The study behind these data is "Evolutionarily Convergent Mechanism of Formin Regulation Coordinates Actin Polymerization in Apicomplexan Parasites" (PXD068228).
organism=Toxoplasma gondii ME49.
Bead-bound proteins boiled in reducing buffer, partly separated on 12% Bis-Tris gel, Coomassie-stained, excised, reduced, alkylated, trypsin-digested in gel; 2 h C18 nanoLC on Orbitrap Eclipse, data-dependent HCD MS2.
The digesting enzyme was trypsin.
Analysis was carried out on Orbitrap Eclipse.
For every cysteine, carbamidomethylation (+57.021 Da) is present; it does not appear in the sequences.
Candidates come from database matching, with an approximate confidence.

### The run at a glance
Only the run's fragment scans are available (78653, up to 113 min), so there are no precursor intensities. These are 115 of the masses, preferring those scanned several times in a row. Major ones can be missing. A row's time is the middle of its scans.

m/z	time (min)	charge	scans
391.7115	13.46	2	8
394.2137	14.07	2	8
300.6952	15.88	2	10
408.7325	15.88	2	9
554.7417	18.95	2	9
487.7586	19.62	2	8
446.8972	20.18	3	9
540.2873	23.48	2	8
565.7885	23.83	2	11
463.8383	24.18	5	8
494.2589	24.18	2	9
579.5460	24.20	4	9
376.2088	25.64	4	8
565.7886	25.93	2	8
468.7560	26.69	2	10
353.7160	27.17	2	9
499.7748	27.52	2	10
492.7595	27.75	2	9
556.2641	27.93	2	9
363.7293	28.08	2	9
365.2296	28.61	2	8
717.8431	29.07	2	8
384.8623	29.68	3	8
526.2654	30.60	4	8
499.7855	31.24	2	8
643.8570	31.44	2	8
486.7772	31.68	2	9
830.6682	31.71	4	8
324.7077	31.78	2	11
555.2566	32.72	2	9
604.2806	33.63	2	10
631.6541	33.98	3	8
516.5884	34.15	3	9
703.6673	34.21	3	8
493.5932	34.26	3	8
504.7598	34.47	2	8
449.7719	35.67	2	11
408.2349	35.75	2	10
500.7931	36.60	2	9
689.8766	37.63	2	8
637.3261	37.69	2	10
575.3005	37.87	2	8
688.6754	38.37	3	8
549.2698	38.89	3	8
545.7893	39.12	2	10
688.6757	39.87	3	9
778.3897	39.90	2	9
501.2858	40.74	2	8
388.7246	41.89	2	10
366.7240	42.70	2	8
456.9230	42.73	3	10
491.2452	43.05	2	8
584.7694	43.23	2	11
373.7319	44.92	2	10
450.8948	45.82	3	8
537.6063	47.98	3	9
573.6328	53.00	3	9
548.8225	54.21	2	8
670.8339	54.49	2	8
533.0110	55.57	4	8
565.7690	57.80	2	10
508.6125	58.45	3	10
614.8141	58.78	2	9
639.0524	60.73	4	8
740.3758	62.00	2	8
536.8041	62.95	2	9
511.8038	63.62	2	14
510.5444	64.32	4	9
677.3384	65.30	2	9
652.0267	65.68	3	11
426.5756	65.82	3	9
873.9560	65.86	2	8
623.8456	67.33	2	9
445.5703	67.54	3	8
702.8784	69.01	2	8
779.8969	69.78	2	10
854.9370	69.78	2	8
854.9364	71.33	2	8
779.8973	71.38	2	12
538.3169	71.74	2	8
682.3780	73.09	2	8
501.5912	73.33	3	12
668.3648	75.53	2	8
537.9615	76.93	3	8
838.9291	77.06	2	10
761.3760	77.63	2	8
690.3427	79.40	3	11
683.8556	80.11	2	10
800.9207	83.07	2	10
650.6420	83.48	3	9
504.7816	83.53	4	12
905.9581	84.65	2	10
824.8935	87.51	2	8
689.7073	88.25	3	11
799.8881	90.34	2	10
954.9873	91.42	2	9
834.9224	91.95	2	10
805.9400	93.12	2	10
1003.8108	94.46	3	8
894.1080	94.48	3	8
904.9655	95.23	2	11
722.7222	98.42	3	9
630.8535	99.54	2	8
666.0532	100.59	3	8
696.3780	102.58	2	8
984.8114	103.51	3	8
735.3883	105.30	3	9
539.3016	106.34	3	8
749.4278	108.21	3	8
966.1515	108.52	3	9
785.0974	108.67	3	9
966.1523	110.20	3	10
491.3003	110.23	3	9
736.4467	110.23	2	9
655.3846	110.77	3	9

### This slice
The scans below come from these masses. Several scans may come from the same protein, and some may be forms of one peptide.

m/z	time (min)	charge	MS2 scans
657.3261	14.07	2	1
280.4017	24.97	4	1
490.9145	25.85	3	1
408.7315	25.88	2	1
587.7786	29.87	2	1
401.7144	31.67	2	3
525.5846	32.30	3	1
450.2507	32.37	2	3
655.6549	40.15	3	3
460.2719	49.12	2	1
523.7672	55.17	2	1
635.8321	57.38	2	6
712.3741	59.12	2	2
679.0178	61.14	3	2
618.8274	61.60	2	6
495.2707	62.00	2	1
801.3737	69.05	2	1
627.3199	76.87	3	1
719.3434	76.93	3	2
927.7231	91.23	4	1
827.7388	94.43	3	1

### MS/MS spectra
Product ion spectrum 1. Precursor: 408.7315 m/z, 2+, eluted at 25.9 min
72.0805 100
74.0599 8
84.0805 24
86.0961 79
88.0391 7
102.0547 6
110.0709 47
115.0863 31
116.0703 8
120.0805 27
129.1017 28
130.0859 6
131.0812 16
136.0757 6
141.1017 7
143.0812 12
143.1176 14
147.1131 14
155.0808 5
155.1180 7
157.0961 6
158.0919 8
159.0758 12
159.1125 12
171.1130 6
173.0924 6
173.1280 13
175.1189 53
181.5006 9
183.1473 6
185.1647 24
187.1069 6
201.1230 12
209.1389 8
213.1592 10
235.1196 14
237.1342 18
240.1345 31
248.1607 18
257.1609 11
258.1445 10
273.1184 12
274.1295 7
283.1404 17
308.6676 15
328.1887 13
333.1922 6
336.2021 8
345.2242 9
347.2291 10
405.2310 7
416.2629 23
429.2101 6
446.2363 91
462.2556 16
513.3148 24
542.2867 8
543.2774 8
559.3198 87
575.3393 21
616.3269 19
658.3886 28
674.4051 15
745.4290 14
Fragment ions: y1 = 175.1189, y4 = 446.2363, y5 = 559.3198, y6 = 658.3886, b2 = 159.0758, b3 = 258.1445, y1-NH3 = 158.0919, y2-NH3 = 273.1184, y4-NH3 = 429.2101, b3-H2O = 240.1345, a2 = 131.0812, internal-GV-CO = 129.1017, internal-LG-CO = 143.1176, internal-GV = 157.0961, internal-SV-CO = 159.1125, internal-LG = 171.1130, internal-VL-CO = 185.1647, internal-SV = 187.1069, internal-VL = 213.1592, immonium V = 72.0805, immonium L/I = 86.0961, immonium D = 88.0391
First choice: ASVLGVDR (firm)
Protein: Selenide, water dikinase (TGME49_280560, A0A125YUJ3)
Another precursor seems to contribute: AAVIDVTK (2+, m/z 408.75): b2 = 143.0812, y1 = 147.1131, y2 = 248.1607, y3 = 347.2291, y4 = 462.2556, y5 = 575.3393, y6 = 674.4051

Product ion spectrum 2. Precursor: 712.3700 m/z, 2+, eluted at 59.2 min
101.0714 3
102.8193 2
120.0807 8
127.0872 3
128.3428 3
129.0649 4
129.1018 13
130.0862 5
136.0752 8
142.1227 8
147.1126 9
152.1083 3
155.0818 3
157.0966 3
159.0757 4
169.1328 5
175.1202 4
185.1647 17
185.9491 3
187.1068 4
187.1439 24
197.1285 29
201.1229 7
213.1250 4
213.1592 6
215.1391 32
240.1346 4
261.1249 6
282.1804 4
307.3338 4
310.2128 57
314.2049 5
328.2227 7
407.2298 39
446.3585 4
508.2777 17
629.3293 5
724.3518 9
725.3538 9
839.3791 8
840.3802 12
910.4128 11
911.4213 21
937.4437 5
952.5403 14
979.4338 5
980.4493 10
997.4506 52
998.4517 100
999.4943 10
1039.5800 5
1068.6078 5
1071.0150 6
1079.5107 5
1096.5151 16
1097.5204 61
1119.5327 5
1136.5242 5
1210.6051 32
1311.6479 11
Fragment ions: y1 = 147.1126, y3 = 407.2298, y4 = 508.2777, y6 = 724.3518, y7 = 839.3791, y8 = 910.4128, y9 = 997.4506, y10 = 1096.5151, b2 = 215.1391, b3 = 328.2227, y1-H2O = 129.1018, y1-NH3 = 130.0862, y9-H2O = 979.4338, b2-H2O = 197.1285, b3-H2O = 310.2128, b10-H2O = 999.4943, a2 = 187.1439, internal-SA = 159.0757, internal-LV-CO = 185.1647, internal-VS = 187.1068, internal-LV = 213.1592, internal-PY = 261.1249, internal-TLV = 314.2049, immonium Y = 136.0752
First choice: LTLVSADTDTPYK (firm)
Protein: Selenide, water dikinase (TGME49_280560, A0A125YUJ3)

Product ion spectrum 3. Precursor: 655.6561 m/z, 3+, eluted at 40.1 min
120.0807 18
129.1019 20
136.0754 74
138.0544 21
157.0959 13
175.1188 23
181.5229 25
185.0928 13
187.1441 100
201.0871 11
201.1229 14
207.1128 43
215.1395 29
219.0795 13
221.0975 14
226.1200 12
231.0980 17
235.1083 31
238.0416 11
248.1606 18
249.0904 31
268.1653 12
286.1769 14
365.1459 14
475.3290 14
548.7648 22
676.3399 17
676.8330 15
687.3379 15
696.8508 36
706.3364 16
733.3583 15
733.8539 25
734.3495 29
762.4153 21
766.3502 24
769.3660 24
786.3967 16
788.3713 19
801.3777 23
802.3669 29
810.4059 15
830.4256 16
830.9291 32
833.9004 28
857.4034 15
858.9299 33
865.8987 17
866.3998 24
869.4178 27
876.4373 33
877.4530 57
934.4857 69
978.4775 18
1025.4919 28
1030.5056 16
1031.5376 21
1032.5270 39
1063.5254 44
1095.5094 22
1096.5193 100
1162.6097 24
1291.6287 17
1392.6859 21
Fragment ions: y2 = 248.1606, y4 = 475.3290, y8 = 877.4530, y9 = 934.4857, y10 = 1063.5254, y11 = 1162.6097, y12 = 1291.6287, y13 = 1392.6859, y13²⁺ = 696.8508, y16²⁺ = 830.4256, y17²⁺ = 858.9299, b2 = 249.0904, y1-H2O = 129.1019, b2-CH4SO = 185.0928, a2 = 221.0975, internal-GPA = 226.1200, internal-PAV = 268.1653, y16²⁺+i = 830.9291
First choice: M[+15.9949]TGPAVTEVEGSAEDKVTK (firm)
Protein: Protein disulfide-isomerase (pdi, Q9BLM8)

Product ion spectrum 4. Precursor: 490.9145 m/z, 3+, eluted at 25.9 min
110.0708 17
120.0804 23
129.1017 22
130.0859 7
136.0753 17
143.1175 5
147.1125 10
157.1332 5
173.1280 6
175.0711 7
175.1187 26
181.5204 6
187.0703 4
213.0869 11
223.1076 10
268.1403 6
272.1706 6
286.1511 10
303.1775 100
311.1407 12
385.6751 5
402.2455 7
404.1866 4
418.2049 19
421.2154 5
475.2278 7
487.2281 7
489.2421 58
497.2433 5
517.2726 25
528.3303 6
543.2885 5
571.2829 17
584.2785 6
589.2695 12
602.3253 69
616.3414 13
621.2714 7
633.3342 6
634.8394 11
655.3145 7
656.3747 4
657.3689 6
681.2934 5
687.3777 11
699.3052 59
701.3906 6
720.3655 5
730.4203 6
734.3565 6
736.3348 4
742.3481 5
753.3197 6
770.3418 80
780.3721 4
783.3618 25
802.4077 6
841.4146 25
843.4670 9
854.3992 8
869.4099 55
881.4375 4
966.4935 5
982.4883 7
Fragment ions: y1 = 175.1187, y2 = 303.1775, y3 = 418.2049, y4 = 489.2421, y5 = 602.3253, y6 = 701.3906, y11²⁺ = 634.8394, b4 = 487.2281, b5 = 584.2785, b6 = 699.3052, b7 = 770.3418, b7²⁺ = 385.6751, b8 = 869.4099, b9 = 982.4883, y2-NH3 = 286.1511, y9-H2O = 966.4935, b6-H2O = 681.2934, b7-NH3 = 753.3197, a2 = 175.0711, a7 = 742.3481, a8 = 841.4146, internal-DA = 187.0703, internal-PD = 213.0869, internal-QRPD = 497.2433
First choice: DSQRPDAVLADQR (firm)
Protein: Uncharacterized protein (TGME49_223760, S8EX17)

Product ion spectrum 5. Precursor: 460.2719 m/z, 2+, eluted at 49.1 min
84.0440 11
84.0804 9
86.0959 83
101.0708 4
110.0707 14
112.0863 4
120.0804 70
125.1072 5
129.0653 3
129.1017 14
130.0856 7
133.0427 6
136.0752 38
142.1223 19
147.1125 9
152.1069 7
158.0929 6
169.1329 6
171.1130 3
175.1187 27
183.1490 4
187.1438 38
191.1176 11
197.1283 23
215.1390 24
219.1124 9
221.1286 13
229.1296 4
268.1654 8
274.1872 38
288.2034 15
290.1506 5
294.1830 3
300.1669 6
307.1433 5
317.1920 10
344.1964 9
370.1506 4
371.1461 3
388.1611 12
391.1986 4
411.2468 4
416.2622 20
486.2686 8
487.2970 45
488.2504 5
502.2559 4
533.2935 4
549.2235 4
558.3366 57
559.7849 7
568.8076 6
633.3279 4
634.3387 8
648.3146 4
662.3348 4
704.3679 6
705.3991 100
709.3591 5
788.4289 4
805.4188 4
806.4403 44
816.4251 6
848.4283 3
Fragment ions: y1 = 175.1187, y3 = 317.1920, y4 = 416.2622, y5 = 487.2970, y6 = 558.3366, y7 = 705.3991, y8 = 806.4403, b2 = 215.1390, y1-NH3 = 158.0929, y2-NH3 = 229.1296, y3-NH3 = 300.1669, y8-H2O = 788.4289, b2-H2O = 197.1283, b3-H2O = 344.1964, b5-H2O = 486.2686, a2 = 187.1438, internal-AV = 171.1130, internal-FA-CO = 191.1176, internal-FA = 219.1124, internal-FAA = 290.1506, internal-TFAA = 391.1986, immonium L/I = 86.0959, immonium R-NH3 = 112.0863, immonium F = 120.0804
First choice: LTFAAVAAR (firm)
Protein: Uncharacterized protein (TGME49_223760, S8EX17)

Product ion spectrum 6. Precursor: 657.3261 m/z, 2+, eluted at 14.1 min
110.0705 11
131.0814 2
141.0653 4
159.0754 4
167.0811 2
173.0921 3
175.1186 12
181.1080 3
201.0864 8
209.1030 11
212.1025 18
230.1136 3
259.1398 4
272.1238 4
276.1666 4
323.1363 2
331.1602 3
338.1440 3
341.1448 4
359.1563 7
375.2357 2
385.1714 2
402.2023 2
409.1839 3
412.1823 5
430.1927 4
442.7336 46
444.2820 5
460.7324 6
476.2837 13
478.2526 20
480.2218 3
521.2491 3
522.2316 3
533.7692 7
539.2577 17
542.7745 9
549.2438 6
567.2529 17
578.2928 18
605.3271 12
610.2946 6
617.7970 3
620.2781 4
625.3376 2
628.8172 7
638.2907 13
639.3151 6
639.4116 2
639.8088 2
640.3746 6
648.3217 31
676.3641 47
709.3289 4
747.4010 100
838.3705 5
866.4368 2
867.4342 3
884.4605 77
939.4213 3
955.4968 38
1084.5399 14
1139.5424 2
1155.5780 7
Fragment ions: y1 = 175.1186, y2 = 276.1666, y3 = 375.2357, y4 = 476.2837, y5 = 605.3271, y6 = 676.3641, y7 = 747.4010, y8 = 884.4605, y8²⁺ = 442.7336, y9 = 955.4968, y9²⁺ = 478.2526, y10 = 1084.5399, y10²⁺ = 542.7745, y11 = 1155.5780, y11²⁺ = 578.2928, y12²⁺ = 628.8172, b2 = 159.0754, b3 = 230.1136, b4 = 359.1563, b5 = 430.1927, b6 = 567.2529, b7 = 638.2907, b8 = 709.3289, b9 = 838.3705, b10 = 939.4213, b12 = 1139.5424, y2-NH3 = 259.1398, y8-NH3 = 867.4342, y10-H2O²⁺ = 533.7692, b2-H2O = 141.0653, b3-H2O = 212.1025, b4-H2O = 341.1448, b5-H2O = 412.1823, b6-H2O = 549.2438, b7-H2O = 620.2781, a2 = 131.0814, a4 = 331.1602, a5 = 402.2023, a6 = 539.2577, a7 = 610.2946, p-H2O²⁺ = 648.3217, internal-TA = 173.0921, internal-AH-CO = 181.1080, internal-AE = 201.0864, internal-AH = 209.1030, internal-AEA = 272.1238, internal-EAH = 338.1440, internal-AEAH = 409.1839, immonium H = 110.0705
First choice: GTAEAHAAETVTR (firm)
Protein: Selenide, water dikinase (TGME49_280560, A0A125YUJ3)

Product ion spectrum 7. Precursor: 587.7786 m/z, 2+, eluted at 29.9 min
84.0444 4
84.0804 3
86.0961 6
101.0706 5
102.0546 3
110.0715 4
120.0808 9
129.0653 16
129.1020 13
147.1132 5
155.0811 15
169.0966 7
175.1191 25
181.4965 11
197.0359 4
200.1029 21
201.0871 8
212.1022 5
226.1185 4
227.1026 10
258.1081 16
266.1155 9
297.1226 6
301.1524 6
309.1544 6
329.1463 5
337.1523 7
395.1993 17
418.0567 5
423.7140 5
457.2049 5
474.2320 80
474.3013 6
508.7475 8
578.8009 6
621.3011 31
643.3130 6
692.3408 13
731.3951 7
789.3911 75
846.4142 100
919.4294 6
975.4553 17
Fragment ions: y1 = 175.1191, y4 = 474.2320, y5 = 621.3011, y6 = 692.3408, y7 = 789.3911, y7²⁺ = 395.1993, y8 = 846.4142, y8²⁺ = 423.7140, y9 = 975.4553, b2 = 129.0653, b3 = 200.1029, b4 = 329.1463, y4-NH3 = 457.2049, a2 = 101.0706, a4 = 301.1524, internal-GP = 155.0811, internal-PA = 169.0966, internal-AE = 201.0871, internal-GPA = 226.1185, internal-GAE = 258.1081, immonium E-H2O = 84.0444, immonium E = 102.0546, immonium F = 120.0808
First choice: AGAEGPAFPSDR (firm)
Protein: Uncharacterized protein (TGME49_223760, S8EX17)

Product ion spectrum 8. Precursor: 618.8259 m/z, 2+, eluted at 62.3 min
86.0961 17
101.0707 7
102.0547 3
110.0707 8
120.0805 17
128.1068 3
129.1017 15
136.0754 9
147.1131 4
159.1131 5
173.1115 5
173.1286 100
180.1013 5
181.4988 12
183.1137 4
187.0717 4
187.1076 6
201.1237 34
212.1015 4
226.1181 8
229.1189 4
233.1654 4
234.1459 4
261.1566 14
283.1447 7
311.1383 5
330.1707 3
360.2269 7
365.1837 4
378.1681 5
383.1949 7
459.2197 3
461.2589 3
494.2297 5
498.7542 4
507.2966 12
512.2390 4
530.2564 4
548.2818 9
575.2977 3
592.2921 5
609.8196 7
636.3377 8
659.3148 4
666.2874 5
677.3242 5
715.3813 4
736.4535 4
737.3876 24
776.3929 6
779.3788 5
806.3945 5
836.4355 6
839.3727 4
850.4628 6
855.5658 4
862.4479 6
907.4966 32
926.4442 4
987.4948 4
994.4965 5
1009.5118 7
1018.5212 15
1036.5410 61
Fragment ions: y1 = 147.1131, y2 = 261.1566, y3 = 360.2269, y4 = 507.2966, y5 = 636.3377, y6 = 737.3876, y7 = 850.4628, y8 = 907.4966, y9 = 1036.5410, b2 = 201.1237, b3 = 330.1707, y1-H2O = 129.1017, y9-H2O = 1018.5212, b2-H2O = 183.1137, a2 = 173.1286, p-H2O²⁺ = 609.8196, internal-EG = 187.0717, internal-VE = 229.1189, internal-TEF = 378.1681, immonium L/I = 86.0961, immonium E = 102.0547, immonium F = 120.0805
First choice: TVEGLTEFVNK (firm)
Protein: Protein disulfide-isomerase (pdi, Q9BLM8)

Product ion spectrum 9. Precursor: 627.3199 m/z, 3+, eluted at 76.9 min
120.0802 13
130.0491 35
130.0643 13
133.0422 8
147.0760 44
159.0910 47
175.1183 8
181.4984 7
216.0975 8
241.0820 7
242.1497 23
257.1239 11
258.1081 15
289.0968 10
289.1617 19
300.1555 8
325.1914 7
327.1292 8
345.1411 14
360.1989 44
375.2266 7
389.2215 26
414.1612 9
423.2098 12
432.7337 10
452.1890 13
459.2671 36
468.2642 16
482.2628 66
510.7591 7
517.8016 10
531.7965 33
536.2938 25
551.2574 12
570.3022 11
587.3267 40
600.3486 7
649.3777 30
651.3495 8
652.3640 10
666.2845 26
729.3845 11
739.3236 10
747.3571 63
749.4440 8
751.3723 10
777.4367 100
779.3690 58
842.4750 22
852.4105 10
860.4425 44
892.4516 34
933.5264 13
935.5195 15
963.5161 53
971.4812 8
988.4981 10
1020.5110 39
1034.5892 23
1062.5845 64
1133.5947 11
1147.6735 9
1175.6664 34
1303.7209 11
Fragment ions: y1 = 175.1183, y3 = 289.1617, y4 = 360.1989, y5 = 459.2671, y6 = 587.3267, y7 = 747.3571, y8 = 860.4425, y9 = 988.4981, b4 = 452.1890, b5 = 551.2574, b6 = 666.2845, b7 = 779.3690, b8 = 892.4516, b9 = 1020.5110, b9²⁺ = 510.7591, b10 = 1133.5947, y6-NH3 = 570.3022, y9-NH3 = 971.4812, a2 = 216.0975, a7 = 751.3723, immonium C(cam) = 133.0422
First choice: DQAHVDLLQLCQVAGGR (firm)
Protein: Selenide, water dikinase (TGME49_280560, A0A125YUJ3)

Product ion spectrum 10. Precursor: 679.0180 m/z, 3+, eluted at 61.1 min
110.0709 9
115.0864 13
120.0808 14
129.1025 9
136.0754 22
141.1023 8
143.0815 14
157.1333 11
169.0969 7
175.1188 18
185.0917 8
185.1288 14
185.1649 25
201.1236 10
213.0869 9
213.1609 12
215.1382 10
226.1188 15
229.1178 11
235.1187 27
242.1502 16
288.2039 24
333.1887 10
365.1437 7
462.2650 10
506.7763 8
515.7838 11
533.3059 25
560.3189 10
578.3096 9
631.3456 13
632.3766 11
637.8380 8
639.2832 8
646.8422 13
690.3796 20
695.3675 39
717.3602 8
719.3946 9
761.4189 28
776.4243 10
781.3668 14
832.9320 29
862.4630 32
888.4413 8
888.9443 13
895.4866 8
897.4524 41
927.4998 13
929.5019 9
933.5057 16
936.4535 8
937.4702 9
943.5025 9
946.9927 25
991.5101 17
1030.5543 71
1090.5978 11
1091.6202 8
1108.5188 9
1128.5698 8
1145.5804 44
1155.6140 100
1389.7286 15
Fragment ions: y1 = 175.1188, y3 = 333.1887, y5 = 560.3189, y6 = 631.3456, y11 = 1155.6140, y11²⁺ = 578.3096, y12²⁺ = 646.8422, y13 = 1389.7286, y13²⁺ = 695.3675, y15²⁺ = 832.9320, y16²⁺ = 897.4524, y17²⁺ = 946.9927, b2 = 143.0815, b3 = 242.1502, y12-H2O²⁺ = 637.8380, y16-H2O²⁺ = 888.4413, y16-NH3²⁺ = 888.9443, a2 = 115.0864, immonium H = 110.0709, immonium F = 120.0808
First choice: AAVEFQPHPDAQLAQVASR (firm)
Protein: Uncharacterized protein (TGME49_223760, S8EX17)

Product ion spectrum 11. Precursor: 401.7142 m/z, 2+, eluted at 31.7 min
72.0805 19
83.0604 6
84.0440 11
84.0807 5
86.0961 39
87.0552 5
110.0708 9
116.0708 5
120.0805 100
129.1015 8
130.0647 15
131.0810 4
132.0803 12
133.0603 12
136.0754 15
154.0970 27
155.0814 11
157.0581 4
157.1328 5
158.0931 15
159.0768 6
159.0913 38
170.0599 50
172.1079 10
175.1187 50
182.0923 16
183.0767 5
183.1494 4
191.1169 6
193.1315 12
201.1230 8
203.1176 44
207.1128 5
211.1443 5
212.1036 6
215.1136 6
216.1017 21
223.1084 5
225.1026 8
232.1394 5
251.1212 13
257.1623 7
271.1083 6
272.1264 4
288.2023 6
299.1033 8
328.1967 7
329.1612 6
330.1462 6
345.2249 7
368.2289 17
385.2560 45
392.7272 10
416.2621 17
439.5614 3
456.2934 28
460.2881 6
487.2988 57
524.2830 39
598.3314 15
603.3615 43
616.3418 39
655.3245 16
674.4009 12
Fragment ions: y1 = 175.1187, y2 = 232.1394, y3 = 345.2249, y4 = 416.2621, y5 = 487.2988, y6 = 616.3418, y1-NH3 = 158.0931, y2-NH3 = 215.1136, y3-NH3 = 328.1967, y6-H2O = 598.3314, internal-EAA = 272.1264, immonium E-H2O = 84.0440, immonium L/I = 86.0961, immonium W = 159.0913
First choice: WEAALGR (firm)
Protein: Selenide, water dikinase (TGME49_280560, A0A125YUJ3)
Another precursor seems to contribute: QAFAPLR (2+, m/z 401.73): y2 = 288.2023, y3 = 385.2560, y4 = 456.2934, y5 = 603.3615, y6 = 674.4009

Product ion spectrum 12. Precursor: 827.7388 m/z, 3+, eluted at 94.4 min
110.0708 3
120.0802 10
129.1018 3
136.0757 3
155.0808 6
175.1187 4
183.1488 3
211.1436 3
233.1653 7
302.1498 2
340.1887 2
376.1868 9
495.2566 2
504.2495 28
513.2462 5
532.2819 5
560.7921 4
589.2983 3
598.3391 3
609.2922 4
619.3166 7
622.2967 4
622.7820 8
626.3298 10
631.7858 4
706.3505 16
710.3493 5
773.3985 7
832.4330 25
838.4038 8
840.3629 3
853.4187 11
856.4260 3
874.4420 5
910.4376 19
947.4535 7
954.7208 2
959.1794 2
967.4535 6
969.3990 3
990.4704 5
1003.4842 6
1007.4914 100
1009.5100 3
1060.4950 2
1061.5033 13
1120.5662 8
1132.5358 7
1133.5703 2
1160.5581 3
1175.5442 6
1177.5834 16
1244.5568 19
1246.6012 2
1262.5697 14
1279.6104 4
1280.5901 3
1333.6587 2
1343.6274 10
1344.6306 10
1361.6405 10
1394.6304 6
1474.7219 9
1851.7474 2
Fragment ions: y1 = 175.1187, y5 = 532.2819, y6 = 619.3166, y7 = 706.3505, y8 = 853.4187, y9 = 910.4376, y10 = 1007.4914, y10²⁺ = 504.2495, y11 = 1120.5662, y11²⁺ = 560.7921, b3 = 376.1868, b4 = 513.2462, b5 = 626.3298, b6 = 773.3985, b7 = 874.4420, b8 = 1003.4842, b10 = 1175.5442, b11 = 1262.5697, b11²⁺ = 631.7858, b12 = 1361.6405, b13 = 1474.7219, y10-NH3 = 990.4704, b7-H2O = 856.4260, b11-H2O = 1244.5568, b11-H2O²⁺ = 622.7820, b12-H2O = 1343.6274, a5 = 598.3391, internal-PG = 155.0808, internal-LP-CO = 183.1488, internal-LP = 211.1436, internal-PGF = 302.1498, immonium H = 110.0708, immonium F = 120.0802, b12-H2O+i = 1344.6306
First choice: VEFHLFTEGDSVLPGFSSGAQTR (firm)
Protein: Selenide, water dikinase (TGME49_280560, A0A125YUJ3)

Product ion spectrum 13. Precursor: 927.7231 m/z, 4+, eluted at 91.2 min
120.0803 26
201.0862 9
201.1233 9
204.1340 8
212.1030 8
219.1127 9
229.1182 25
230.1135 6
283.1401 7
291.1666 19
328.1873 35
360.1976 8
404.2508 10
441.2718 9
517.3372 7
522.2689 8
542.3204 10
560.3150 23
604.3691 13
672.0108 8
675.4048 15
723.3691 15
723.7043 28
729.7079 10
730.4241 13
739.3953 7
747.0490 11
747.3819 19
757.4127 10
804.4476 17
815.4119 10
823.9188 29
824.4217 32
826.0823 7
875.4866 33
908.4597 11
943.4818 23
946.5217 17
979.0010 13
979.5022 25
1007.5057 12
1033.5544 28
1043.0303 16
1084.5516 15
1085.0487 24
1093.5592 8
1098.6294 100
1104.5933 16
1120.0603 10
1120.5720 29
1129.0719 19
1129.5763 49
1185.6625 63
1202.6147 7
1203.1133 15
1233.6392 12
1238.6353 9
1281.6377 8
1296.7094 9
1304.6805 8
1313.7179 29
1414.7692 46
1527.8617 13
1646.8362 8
Fragment ions: y2 = 204.1340, y3 = 291.1666, y4 = 404.2508, y5 = 517.3372, y6 = 604.3691, y7 = 675.4048, y8 = 804.4476, y9 = 875.4866, y10 = 946.5217, y11 = 1033.5544, y12 = 1104.5933, y13 = 1233.6392, y14 = 1304.6805, b16 = 1646.8362, b16²⁺ = 823.9188, b19²⁺ = 943.4818, b20²⁺ = 979.0010, b21²⁺ = 1007.5057, b21³⁺ = 672.0108, b22²⁺ = 1043.0303, b23²⁺ = 1093.5592, b24²⁺ = 1129.0719, b25²⁺ = 1202.6147, b16-NH3²⁺ = 815.4119, b23-H2O²⁺ = 1084.5516, b23-NH3²⁺ = 1085.0487, b24-H2O²⁺ = 1120.0603, internal-GAT-H2O = 212.1030, internal-GAT = 230.1135, immonium F = 120.0803, b16²⁺+i = 824.4217, b20²⁺+i = 979.5022, b24²⁺+i = 1129.5763, b25²⁺+i = 1203.1133
First choice: KHAGPLQAAQEGTQTQPAAAGATAFAEASAAEASLLSGK (firm)
Protein: Selenide, water dikinase (TGME49_280560, A0A125YUJ3)

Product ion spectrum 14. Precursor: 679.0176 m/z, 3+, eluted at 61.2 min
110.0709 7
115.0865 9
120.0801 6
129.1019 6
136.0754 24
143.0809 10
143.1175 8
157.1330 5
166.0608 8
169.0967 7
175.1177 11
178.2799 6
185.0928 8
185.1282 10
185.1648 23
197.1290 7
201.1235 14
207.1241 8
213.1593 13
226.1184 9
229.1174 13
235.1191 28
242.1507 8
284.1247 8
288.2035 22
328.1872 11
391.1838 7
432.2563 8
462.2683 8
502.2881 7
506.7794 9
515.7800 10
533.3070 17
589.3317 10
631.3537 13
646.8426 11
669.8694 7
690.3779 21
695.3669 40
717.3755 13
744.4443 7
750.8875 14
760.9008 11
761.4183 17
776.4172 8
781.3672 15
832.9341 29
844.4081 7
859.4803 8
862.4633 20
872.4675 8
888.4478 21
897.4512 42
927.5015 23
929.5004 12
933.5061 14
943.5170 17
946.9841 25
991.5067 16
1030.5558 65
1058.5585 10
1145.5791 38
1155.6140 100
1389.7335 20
The same precursor as scan 10 and at about the same time. The peaks in common include scan 10's y6, y11, y12²⁺, y13, y13²⁺, y15²⁺, y16²⁺ and y17²⁺.
Fragment ions: y1 = 175.1177, y4 = 432.2563, y6 = 631.3537, y7 = 744.4443, y10 = 1058.5585, y11 = 1155.6140, y12²⁺ = 646.8426, y13 = 1389.7335, y13²⁺ = 695.3669, y15²⁺ = 832.9341, y16²⁺ = 897.4512, y17²⁺ = 946.9841, b2 = 143.0809, b3 = 242.1507, y14-NH3²⁺ = 750.8875, y16-H2O²⁺ = 888.4478, a2 = 115.0865, internal-LA-CO = 157.1330, internal-LA = 185.1282, internal-VE-CO = 201.1235, internal-PH-CO = 207.1241, internal-QP = 226.1184, internal-VE = 229.1174, internal-PH = 235.1191, internal-PDA = 284.1247, immonium H = 110.0709, immonium F = 120.0801
First choice: AAVEFQPHPDAQLAQVASR (firm)
Protein: Uncharacterized protein (TGME49_223760, S8EX17)

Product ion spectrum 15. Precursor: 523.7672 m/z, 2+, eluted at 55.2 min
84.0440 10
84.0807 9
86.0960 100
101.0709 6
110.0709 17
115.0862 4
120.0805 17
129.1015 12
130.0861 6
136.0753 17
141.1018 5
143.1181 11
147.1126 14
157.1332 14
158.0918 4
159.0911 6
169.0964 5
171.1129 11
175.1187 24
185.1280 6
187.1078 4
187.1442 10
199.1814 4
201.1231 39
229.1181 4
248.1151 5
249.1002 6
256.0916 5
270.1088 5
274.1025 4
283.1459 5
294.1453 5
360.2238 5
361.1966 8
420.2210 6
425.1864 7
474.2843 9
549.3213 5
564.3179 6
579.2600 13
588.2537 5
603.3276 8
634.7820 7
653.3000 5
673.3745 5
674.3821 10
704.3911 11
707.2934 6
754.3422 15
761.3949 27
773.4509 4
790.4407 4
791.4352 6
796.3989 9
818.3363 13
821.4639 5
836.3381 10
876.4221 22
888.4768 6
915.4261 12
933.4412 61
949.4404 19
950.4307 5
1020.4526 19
Fragment ions: y1 = 175.1187, y2 = 361.1966, y3 = 474.2843, y4 = 603.3276, y6 = 761.3949, y7 = 876.4221, y8 = 933.4412, b2 = 171.1129, y1-NH3 = 158.0918, y8-H2O = 915.4261, a2 = 143.1181, internal-DGT-H2O = 256.0916, internal-DGT = 274.1025, immonium E-H2O = 84.0440, immonium L/I = 86.0960, immonium W = 159.0911
First choice: LGDGTELWR (firm)
Protein: Uncharacterized protein (TGME49_223760, S8EX17)

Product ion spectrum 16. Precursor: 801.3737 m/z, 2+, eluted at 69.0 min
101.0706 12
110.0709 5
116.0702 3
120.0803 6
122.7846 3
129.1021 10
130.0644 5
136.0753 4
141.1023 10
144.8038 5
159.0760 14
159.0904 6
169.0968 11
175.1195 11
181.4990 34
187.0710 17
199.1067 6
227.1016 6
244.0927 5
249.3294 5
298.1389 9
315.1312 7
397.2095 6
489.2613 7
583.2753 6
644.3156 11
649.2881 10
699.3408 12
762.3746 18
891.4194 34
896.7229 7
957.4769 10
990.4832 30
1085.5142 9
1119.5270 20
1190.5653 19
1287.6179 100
Fragment ions: y1 = 175.1195, y3 = 489.2613, y4 = 649.2881, y5 = 762.3746, y6 = 891.4194, y7 = 990.4832, y8 = 1119.5270, y9 = 1190.5653, y10 = 1287.6179, y10²⁺ = 644.3156, b2 = 187.0710, b3 = 315.1312, y11-H2O²⁺ = 699.3408, a2 = 159.0760, internal-PA-CO = 141.1023, internal-PA = 169.0968, internal-PAE = 298.1389, internal-PAEV = 397.2095, immonium Q = 101.0706, immonium W = 159.0904
First choice: DAQPAEVELCWQR (firm)
Protein: Selenide, water dikinase (TGME49_280560, A0A125YUJ3)

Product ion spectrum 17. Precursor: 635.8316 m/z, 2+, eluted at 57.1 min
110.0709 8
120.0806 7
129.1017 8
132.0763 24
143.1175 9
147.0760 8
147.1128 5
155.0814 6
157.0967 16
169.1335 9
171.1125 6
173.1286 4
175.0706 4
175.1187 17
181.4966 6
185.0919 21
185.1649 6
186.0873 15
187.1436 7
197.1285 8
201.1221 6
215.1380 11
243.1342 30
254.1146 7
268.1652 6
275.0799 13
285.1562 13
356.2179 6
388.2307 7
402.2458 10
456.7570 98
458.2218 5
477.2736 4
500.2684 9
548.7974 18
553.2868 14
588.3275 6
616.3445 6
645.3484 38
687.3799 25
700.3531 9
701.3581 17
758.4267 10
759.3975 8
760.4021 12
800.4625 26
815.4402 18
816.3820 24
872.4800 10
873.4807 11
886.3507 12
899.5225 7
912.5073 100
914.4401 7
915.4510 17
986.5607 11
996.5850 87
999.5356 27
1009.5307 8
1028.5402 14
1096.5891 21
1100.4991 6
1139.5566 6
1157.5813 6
Fragment ions: y1 = 175.1187, y4 = 402.2458, y5 = 588.3275, y6 = 645.3484, y7 = 758.4267, y8 = 815.4402, y9 = 912.5073, y9²⁺ = 456.7570, y10 = 999.5356, y10²⁺ = 500.2684, y11 = 1096.5891, y11²⁺ = 548.7974, b2 = 175.0706, b3-H2O = 254.1146, a2 = 147.0760, internal-PGL = 268.1652
First choice: SSPSPGLGWGAVR (firm)
Protein: Uncharacterized protein (TGME49_223760, S8EX17)
Another precursor seems to contribute: NCPVLAIDNVR (2+, m/z 635.83): b2 = 275.0799, y3 = 388.2307, y5 = 616.3445, y6 = 687.3799, y7 = 800.4625, y9 = 996.5850

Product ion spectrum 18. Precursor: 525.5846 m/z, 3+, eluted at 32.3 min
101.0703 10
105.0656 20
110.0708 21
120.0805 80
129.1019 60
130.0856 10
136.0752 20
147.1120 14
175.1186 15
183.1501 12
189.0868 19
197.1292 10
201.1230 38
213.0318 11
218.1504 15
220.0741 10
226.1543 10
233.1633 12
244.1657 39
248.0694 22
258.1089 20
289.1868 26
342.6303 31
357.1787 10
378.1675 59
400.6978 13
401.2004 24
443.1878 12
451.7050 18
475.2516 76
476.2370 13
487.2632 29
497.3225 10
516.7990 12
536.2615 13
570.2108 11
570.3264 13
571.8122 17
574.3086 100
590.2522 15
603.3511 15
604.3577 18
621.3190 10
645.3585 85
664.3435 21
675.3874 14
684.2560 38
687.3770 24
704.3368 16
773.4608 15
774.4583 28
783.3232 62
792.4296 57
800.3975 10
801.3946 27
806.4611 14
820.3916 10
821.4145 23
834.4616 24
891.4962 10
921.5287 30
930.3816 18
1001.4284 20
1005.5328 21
Fragment ions: y1 = 147.1120, y2 = 218.1504, y3 = 289.1868, y5 = 475.2516, y7 = 645.3585, y8 = 792.4296, y9 = 891.4962, y10 = 1005.5328, y13²⁺ = 664.3435, b2 = 248.0694, b5 = 570.2108, b6 = 684.2560, b6²⁺ = 342.6303, b7 = 783.3232, b8 = 930.3816, b9 = 1001.4284, y1-H2O = 129.1019, y1-NH3 = 130.0856, y2-NH3 = 201.1230, y4-NH3 = 401.2004, a2 = 220.0741, internal-GEA = 258.1089, internal-AVGE = 357.1787, immonium H = 110.0708, immonium F = 120.0805
First choice: SCNAHNVFAVGEAAK (firm)
Protein: Selenide, water dikinase (TGME49_280560, A0A125YUJ3)

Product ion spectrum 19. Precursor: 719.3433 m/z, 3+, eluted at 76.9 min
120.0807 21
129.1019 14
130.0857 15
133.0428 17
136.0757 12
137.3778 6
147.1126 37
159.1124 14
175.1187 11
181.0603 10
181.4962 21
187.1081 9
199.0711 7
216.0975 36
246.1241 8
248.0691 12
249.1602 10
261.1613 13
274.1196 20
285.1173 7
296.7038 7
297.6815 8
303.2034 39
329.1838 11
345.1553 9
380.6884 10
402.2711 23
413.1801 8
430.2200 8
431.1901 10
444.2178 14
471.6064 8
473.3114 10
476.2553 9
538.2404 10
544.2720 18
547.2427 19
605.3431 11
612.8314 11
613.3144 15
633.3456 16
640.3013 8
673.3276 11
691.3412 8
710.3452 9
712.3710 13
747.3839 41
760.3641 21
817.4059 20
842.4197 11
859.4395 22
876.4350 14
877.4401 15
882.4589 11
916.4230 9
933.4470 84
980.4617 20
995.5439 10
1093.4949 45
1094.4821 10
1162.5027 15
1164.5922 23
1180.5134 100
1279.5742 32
Fragment ions: y1 = 147.1126, y3 = 303.2034, y4 = 402.2711, y5 = 473.3114, y6 = 633.3456, y7 = 747.3839, y8 = 876.4350, y9 = 933.4470, y10 = 1093.4949, y10²⁺ = 547.2427, y11 = 1180.5134, y12 = 1279.5742, y12²⁺ = 640.3013, b2 = 216.0975, b4 = 431.1901, b5 = 544.2720, b6 = 691.3412, b8 = 877.4401, y1-H2O = 129.1019, y1-NH3 = 130.0857, y9-NH3 = 916.4230, y10-H2O²⁺ = 538.2404, y11-H2O = 1162.5027, b2-NH3 = 199.0711, b3-H2O = 285.1173, b4-H2O = 413.1801, b6-H2O = 673.3276, b7-H2O = 760.3641, b8-H2O = 859.4395, internal-SV-CO = 159.1124, internal-SV = 187.1081, internal-SC = 248.0691, internal-LF = 261.1613, internal-SQL = 329.1838, immonium F = 120.0807, immonium C(cam) = 133.0428
First choice: SQSQLFSVVSCGENCAVGVK (firm)
Protein: Selenide, water dikinase (TGME49_280560, A0A125YUJ3)

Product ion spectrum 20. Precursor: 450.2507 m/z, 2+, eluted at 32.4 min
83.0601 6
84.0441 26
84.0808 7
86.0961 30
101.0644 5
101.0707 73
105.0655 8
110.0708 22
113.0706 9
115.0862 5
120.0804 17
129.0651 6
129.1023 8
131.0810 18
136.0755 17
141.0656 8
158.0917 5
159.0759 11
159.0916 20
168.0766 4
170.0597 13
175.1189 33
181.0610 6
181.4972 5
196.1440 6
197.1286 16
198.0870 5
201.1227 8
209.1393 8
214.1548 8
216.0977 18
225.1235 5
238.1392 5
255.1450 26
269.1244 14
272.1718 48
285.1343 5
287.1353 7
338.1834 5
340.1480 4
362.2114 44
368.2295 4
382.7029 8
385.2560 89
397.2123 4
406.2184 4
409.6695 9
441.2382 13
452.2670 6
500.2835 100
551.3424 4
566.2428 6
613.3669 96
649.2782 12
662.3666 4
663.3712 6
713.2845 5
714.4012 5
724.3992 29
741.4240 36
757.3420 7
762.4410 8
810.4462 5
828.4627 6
Fragment ions: y1 = 175.1189, y2 = 272.1718, y3 = 385.2560, y4 = 500.2835, y5 = 613.3669, y6 = 741.4240, y7 = 828.4627, b2 = 159.0759, b3 = 287.1353, y1-NH3 = 158.0917, y2-NH3 = 255.1450, y3-NH3 = 368.2295, y6-NH3 = 724.3992, y6-H2O²⁺ = 362.2114, y7-H2O = 810.4462, y7-NH3²⁺ = 406.2184, b2-H2O = 141.0656, b3-H2O = 269.1244, a2 = 131.0810, internal-SQ-H2O = 198.0870, internal-SQ = 216.0977, immonium Q-NH3 = 84.0441, immonium L/I = 86.0961, immonium Q = 101.0707
First choice: ASQIDLPR (firm)
Protein: Selenide, water dikinase (TGME49_280560, A0A125YUJ3)

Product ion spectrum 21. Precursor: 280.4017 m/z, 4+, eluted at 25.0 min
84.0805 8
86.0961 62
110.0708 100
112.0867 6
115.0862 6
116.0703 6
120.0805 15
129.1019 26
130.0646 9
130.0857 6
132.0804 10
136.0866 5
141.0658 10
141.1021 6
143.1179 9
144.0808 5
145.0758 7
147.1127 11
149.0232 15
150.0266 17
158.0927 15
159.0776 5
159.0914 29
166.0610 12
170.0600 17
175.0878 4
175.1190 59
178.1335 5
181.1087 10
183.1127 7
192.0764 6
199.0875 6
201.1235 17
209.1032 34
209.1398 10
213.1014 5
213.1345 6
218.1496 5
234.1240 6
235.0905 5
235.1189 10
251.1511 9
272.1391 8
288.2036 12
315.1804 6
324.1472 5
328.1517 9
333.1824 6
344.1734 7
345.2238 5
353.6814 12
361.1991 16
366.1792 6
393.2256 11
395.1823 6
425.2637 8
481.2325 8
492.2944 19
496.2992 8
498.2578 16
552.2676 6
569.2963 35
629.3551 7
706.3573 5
Fragment ions: y1 = 175.1190, y2 = 361.1991, y3 = 498.2578, y4 = 569.2963, y5 = 706.3573, y5²⁺ = 353.6814, y1-NH3 = 158.0927, y2-NH3 = 344.1734, y3-NH3 = 481.2325, y4-NH3 = 552.2676, internal-HA-CO = 181.1087, internal-HA = 209.1032, internal-LH = 251.1511, internal-HW = 324.1472, internal-DLH = 366.1792, internal-AHW = 395.1823, immonium L/I = 86.0961, immonium H = 110.0708, immonium R-NH3 = 112.0867, immonium W = 159.0914
First choice: LADLHAHWR (firm)
Protein: Selenide, water dikinase (TGME49_280560, A0A125YUJ3)

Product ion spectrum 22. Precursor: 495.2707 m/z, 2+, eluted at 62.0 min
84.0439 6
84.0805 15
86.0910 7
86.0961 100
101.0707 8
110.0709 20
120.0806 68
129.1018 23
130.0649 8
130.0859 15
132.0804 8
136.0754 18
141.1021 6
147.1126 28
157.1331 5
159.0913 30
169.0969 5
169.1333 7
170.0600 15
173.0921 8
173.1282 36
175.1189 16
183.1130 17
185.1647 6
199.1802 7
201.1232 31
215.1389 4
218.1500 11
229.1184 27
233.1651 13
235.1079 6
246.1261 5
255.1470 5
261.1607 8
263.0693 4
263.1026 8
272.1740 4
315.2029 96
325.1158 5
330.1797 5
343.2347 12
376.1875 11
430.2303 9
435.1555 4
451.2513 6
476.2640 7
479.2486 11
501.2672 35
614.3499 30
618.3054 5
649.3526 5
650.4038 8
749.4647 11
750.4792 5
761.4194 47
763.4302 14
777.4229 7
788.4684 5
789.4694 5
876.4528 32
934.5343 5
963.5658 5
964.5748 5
Fragment ions: y1 = 147.1126, y2 = 218.1500, y3 = 315.2029, y4 = 430.2303, y5 = 501.2672, y6 = 614.3499, y7 = 761.4194, y8 = 876.4528, b2 = 229.1184, b3 = 376.1875, y1-H2O = 129.1018, y1-NH3 = 130.0859, a2 = 201.1232, internal-PA-CO = 141.1021, internal-PA = 169.0969, internal-FL-CO = 233.1651, internal-DF-CO = 235.1079, internal-FL = 261.1607, internal-DF = 263.1026, immonium K-NH3 = 84.0805, immonium L/I = 86.0961, immonium F = 120.0806
First choice: LDFLADPAK (firm)
Protein: Uncharacterized protein (TGME49_223760, S8EX17)

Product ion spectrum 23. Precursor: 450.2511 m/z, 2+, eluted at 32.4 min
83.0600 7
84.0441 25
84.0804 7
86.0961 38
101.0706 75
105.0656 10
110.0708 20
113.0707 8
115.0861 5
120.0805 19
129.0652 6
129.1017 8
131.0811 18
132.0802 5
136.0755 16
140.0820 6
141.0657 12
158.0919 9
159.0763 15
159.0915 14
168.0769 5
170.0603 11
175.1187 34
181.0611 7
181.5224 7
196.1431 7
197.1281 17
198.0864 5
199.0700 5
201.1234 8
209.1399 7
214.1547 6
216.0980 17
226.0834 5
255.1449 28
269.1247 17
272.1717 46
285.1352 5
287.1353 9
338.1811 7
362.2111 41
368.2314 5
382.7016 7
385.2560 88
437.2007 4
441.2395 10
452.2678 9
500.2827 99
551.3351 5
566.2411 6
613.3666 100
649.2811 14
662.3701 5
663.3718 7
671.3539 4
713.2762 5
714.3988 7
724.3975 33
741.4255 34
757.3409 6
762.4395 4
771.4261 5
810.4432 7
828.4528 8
Same precursor as scan 20 and at about the same time. Recurring here: scan 20's b3, y1, y2, y3, y4, y5, y6 and y7.
Fragment ions: y1 = 175.1187, y2 = 272.1717, y3 = 385.2560, y4 = 500.2827, y5 = 613.3666, y6 = 741.4255, y7 = 828.4528, b2 = 159.0763, b3 = 287.1353, y1-NH3 = 158.0919, y2-NH3 = 255.1449, y3-NH3 = 368.2314, y6-NH3 = 724.3975, y6-H2O²⁺ = 362.2111, y7-H2O = 810.4432, b2-H2O = 141.0657, b3-H2O = 269.1247, a2 = 131.0811, internal-SQ-H2O = 198.0864, internal-SQ = 216.0980, immonium Q-NH3 = 84.0441, immonium L/I = 86.0961, immonium Q = 101.0706
First choice: ASQIDLPR (firm)
Protein: Selenide, water dikinase (TGME49_280560, A0A125YUJ3)

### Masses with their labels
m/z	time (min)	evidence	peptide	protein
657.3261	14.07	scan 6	GTAEAHAAETVTR	Selenide, water dikinase (A0A125YUJ3)
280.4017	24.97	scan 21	LADLHAHWR	Selenide, water dikinase (A0A125YUJ3)
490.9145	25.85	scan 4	DSQRPDAVLADQR	Uncharacterized protein (S8EX17)
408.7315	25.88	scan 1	ASVLGVDR	Selenide, water dikinase (A0A125YUJ3)
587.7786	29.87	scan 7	AGAEGPAFPSDR	Uncharacterized protein (S8EX17)
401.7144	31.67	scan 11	WEAALGR	Selenide, water dikinase (A0A125YUJ3)
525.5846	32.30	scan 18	SCNAHNVFAVGEAAK	Selenide, water dikinase (A0A125YUJ3)
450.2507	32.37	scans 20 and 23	ASQIDLPR	Selenide, water dikinase (A0A125YUJ3)
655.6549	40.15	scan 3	M[+15.9949]TGPAVTEVEGSAEDKVTK	pdi
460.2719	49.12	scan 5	LTFAAVAAR	Uncharacterized protein (S8EX17)
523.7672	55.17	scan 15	LGDGTELWR	Uncharacterized protein (S8EX17)
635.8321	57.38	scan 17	SSPSPGLGWGAVR	Uncharacterized protein (S8EX17)
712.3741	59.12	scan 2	LTLVSADTDTPYK	Selenide, water dikinase (A0A125YUJ3)
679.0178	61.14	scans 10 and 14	AAVEFQPHPDAQLAQVASR	Uncharacterized protein (S8EX17)
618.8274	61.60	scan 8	TVEGLTEFVNK	pdi
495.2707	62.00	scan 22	LDFLADPAK	Uncharacterized protein (S8EX17)
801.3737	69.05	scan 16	DAQPAEVELCWQR	Selenide, water dikinase (A0A125YUJ3)
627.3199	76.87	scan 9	DQAHVDLLQLCQVAGGR	Selenide, water dikinase (A0A125YUJ3)
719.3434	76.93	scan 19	SQSQLFSVVSCGENCAVGVK	Selenide, water dikinase (A0A125YUJ3)
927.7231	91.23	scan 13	KHAGPLQAAQEGTQTQPAAAGATAFAEASAAEASLLSGK	Selenide, water dikinase (A0A125YUJ3)
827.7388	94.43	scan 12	VEFHLFTEGDSVLPGFSSGAQTR	Selenide, water dikinase (A0A125YUJ3)

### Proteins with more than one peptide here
- Scans 1, 2, 6, 9, 11, 12, 13, 16, 18, 19, 20, 21 and 23: 12 peptides of Selenide, water dikinase (TGME49_280560, A0A125YUJ3). These scans cover residues 47-59, 73-89, 93-100, 186-192, 232-244, 285-293, 318-330, 341-363, 392-438, 500-514 and 553-572 of its 1298 residues.
- Scans 3 and 8: 2 peptides of Protein disulfide-isomerase (pdi, Q9BLM8). These scans cover residues 132-150 and 446-456 of its 471 residues.
- Scans 4, 5, 7, 10, 14, 15, 17 and 22: 7 peptides of Uncharacterized protein (TGME49_223760, S8EX17). These scans cover residues 252-264, 365-383, 624-635, 938-946, 959-967, 1053-1065 and 1097-1105 of its 1588 residues.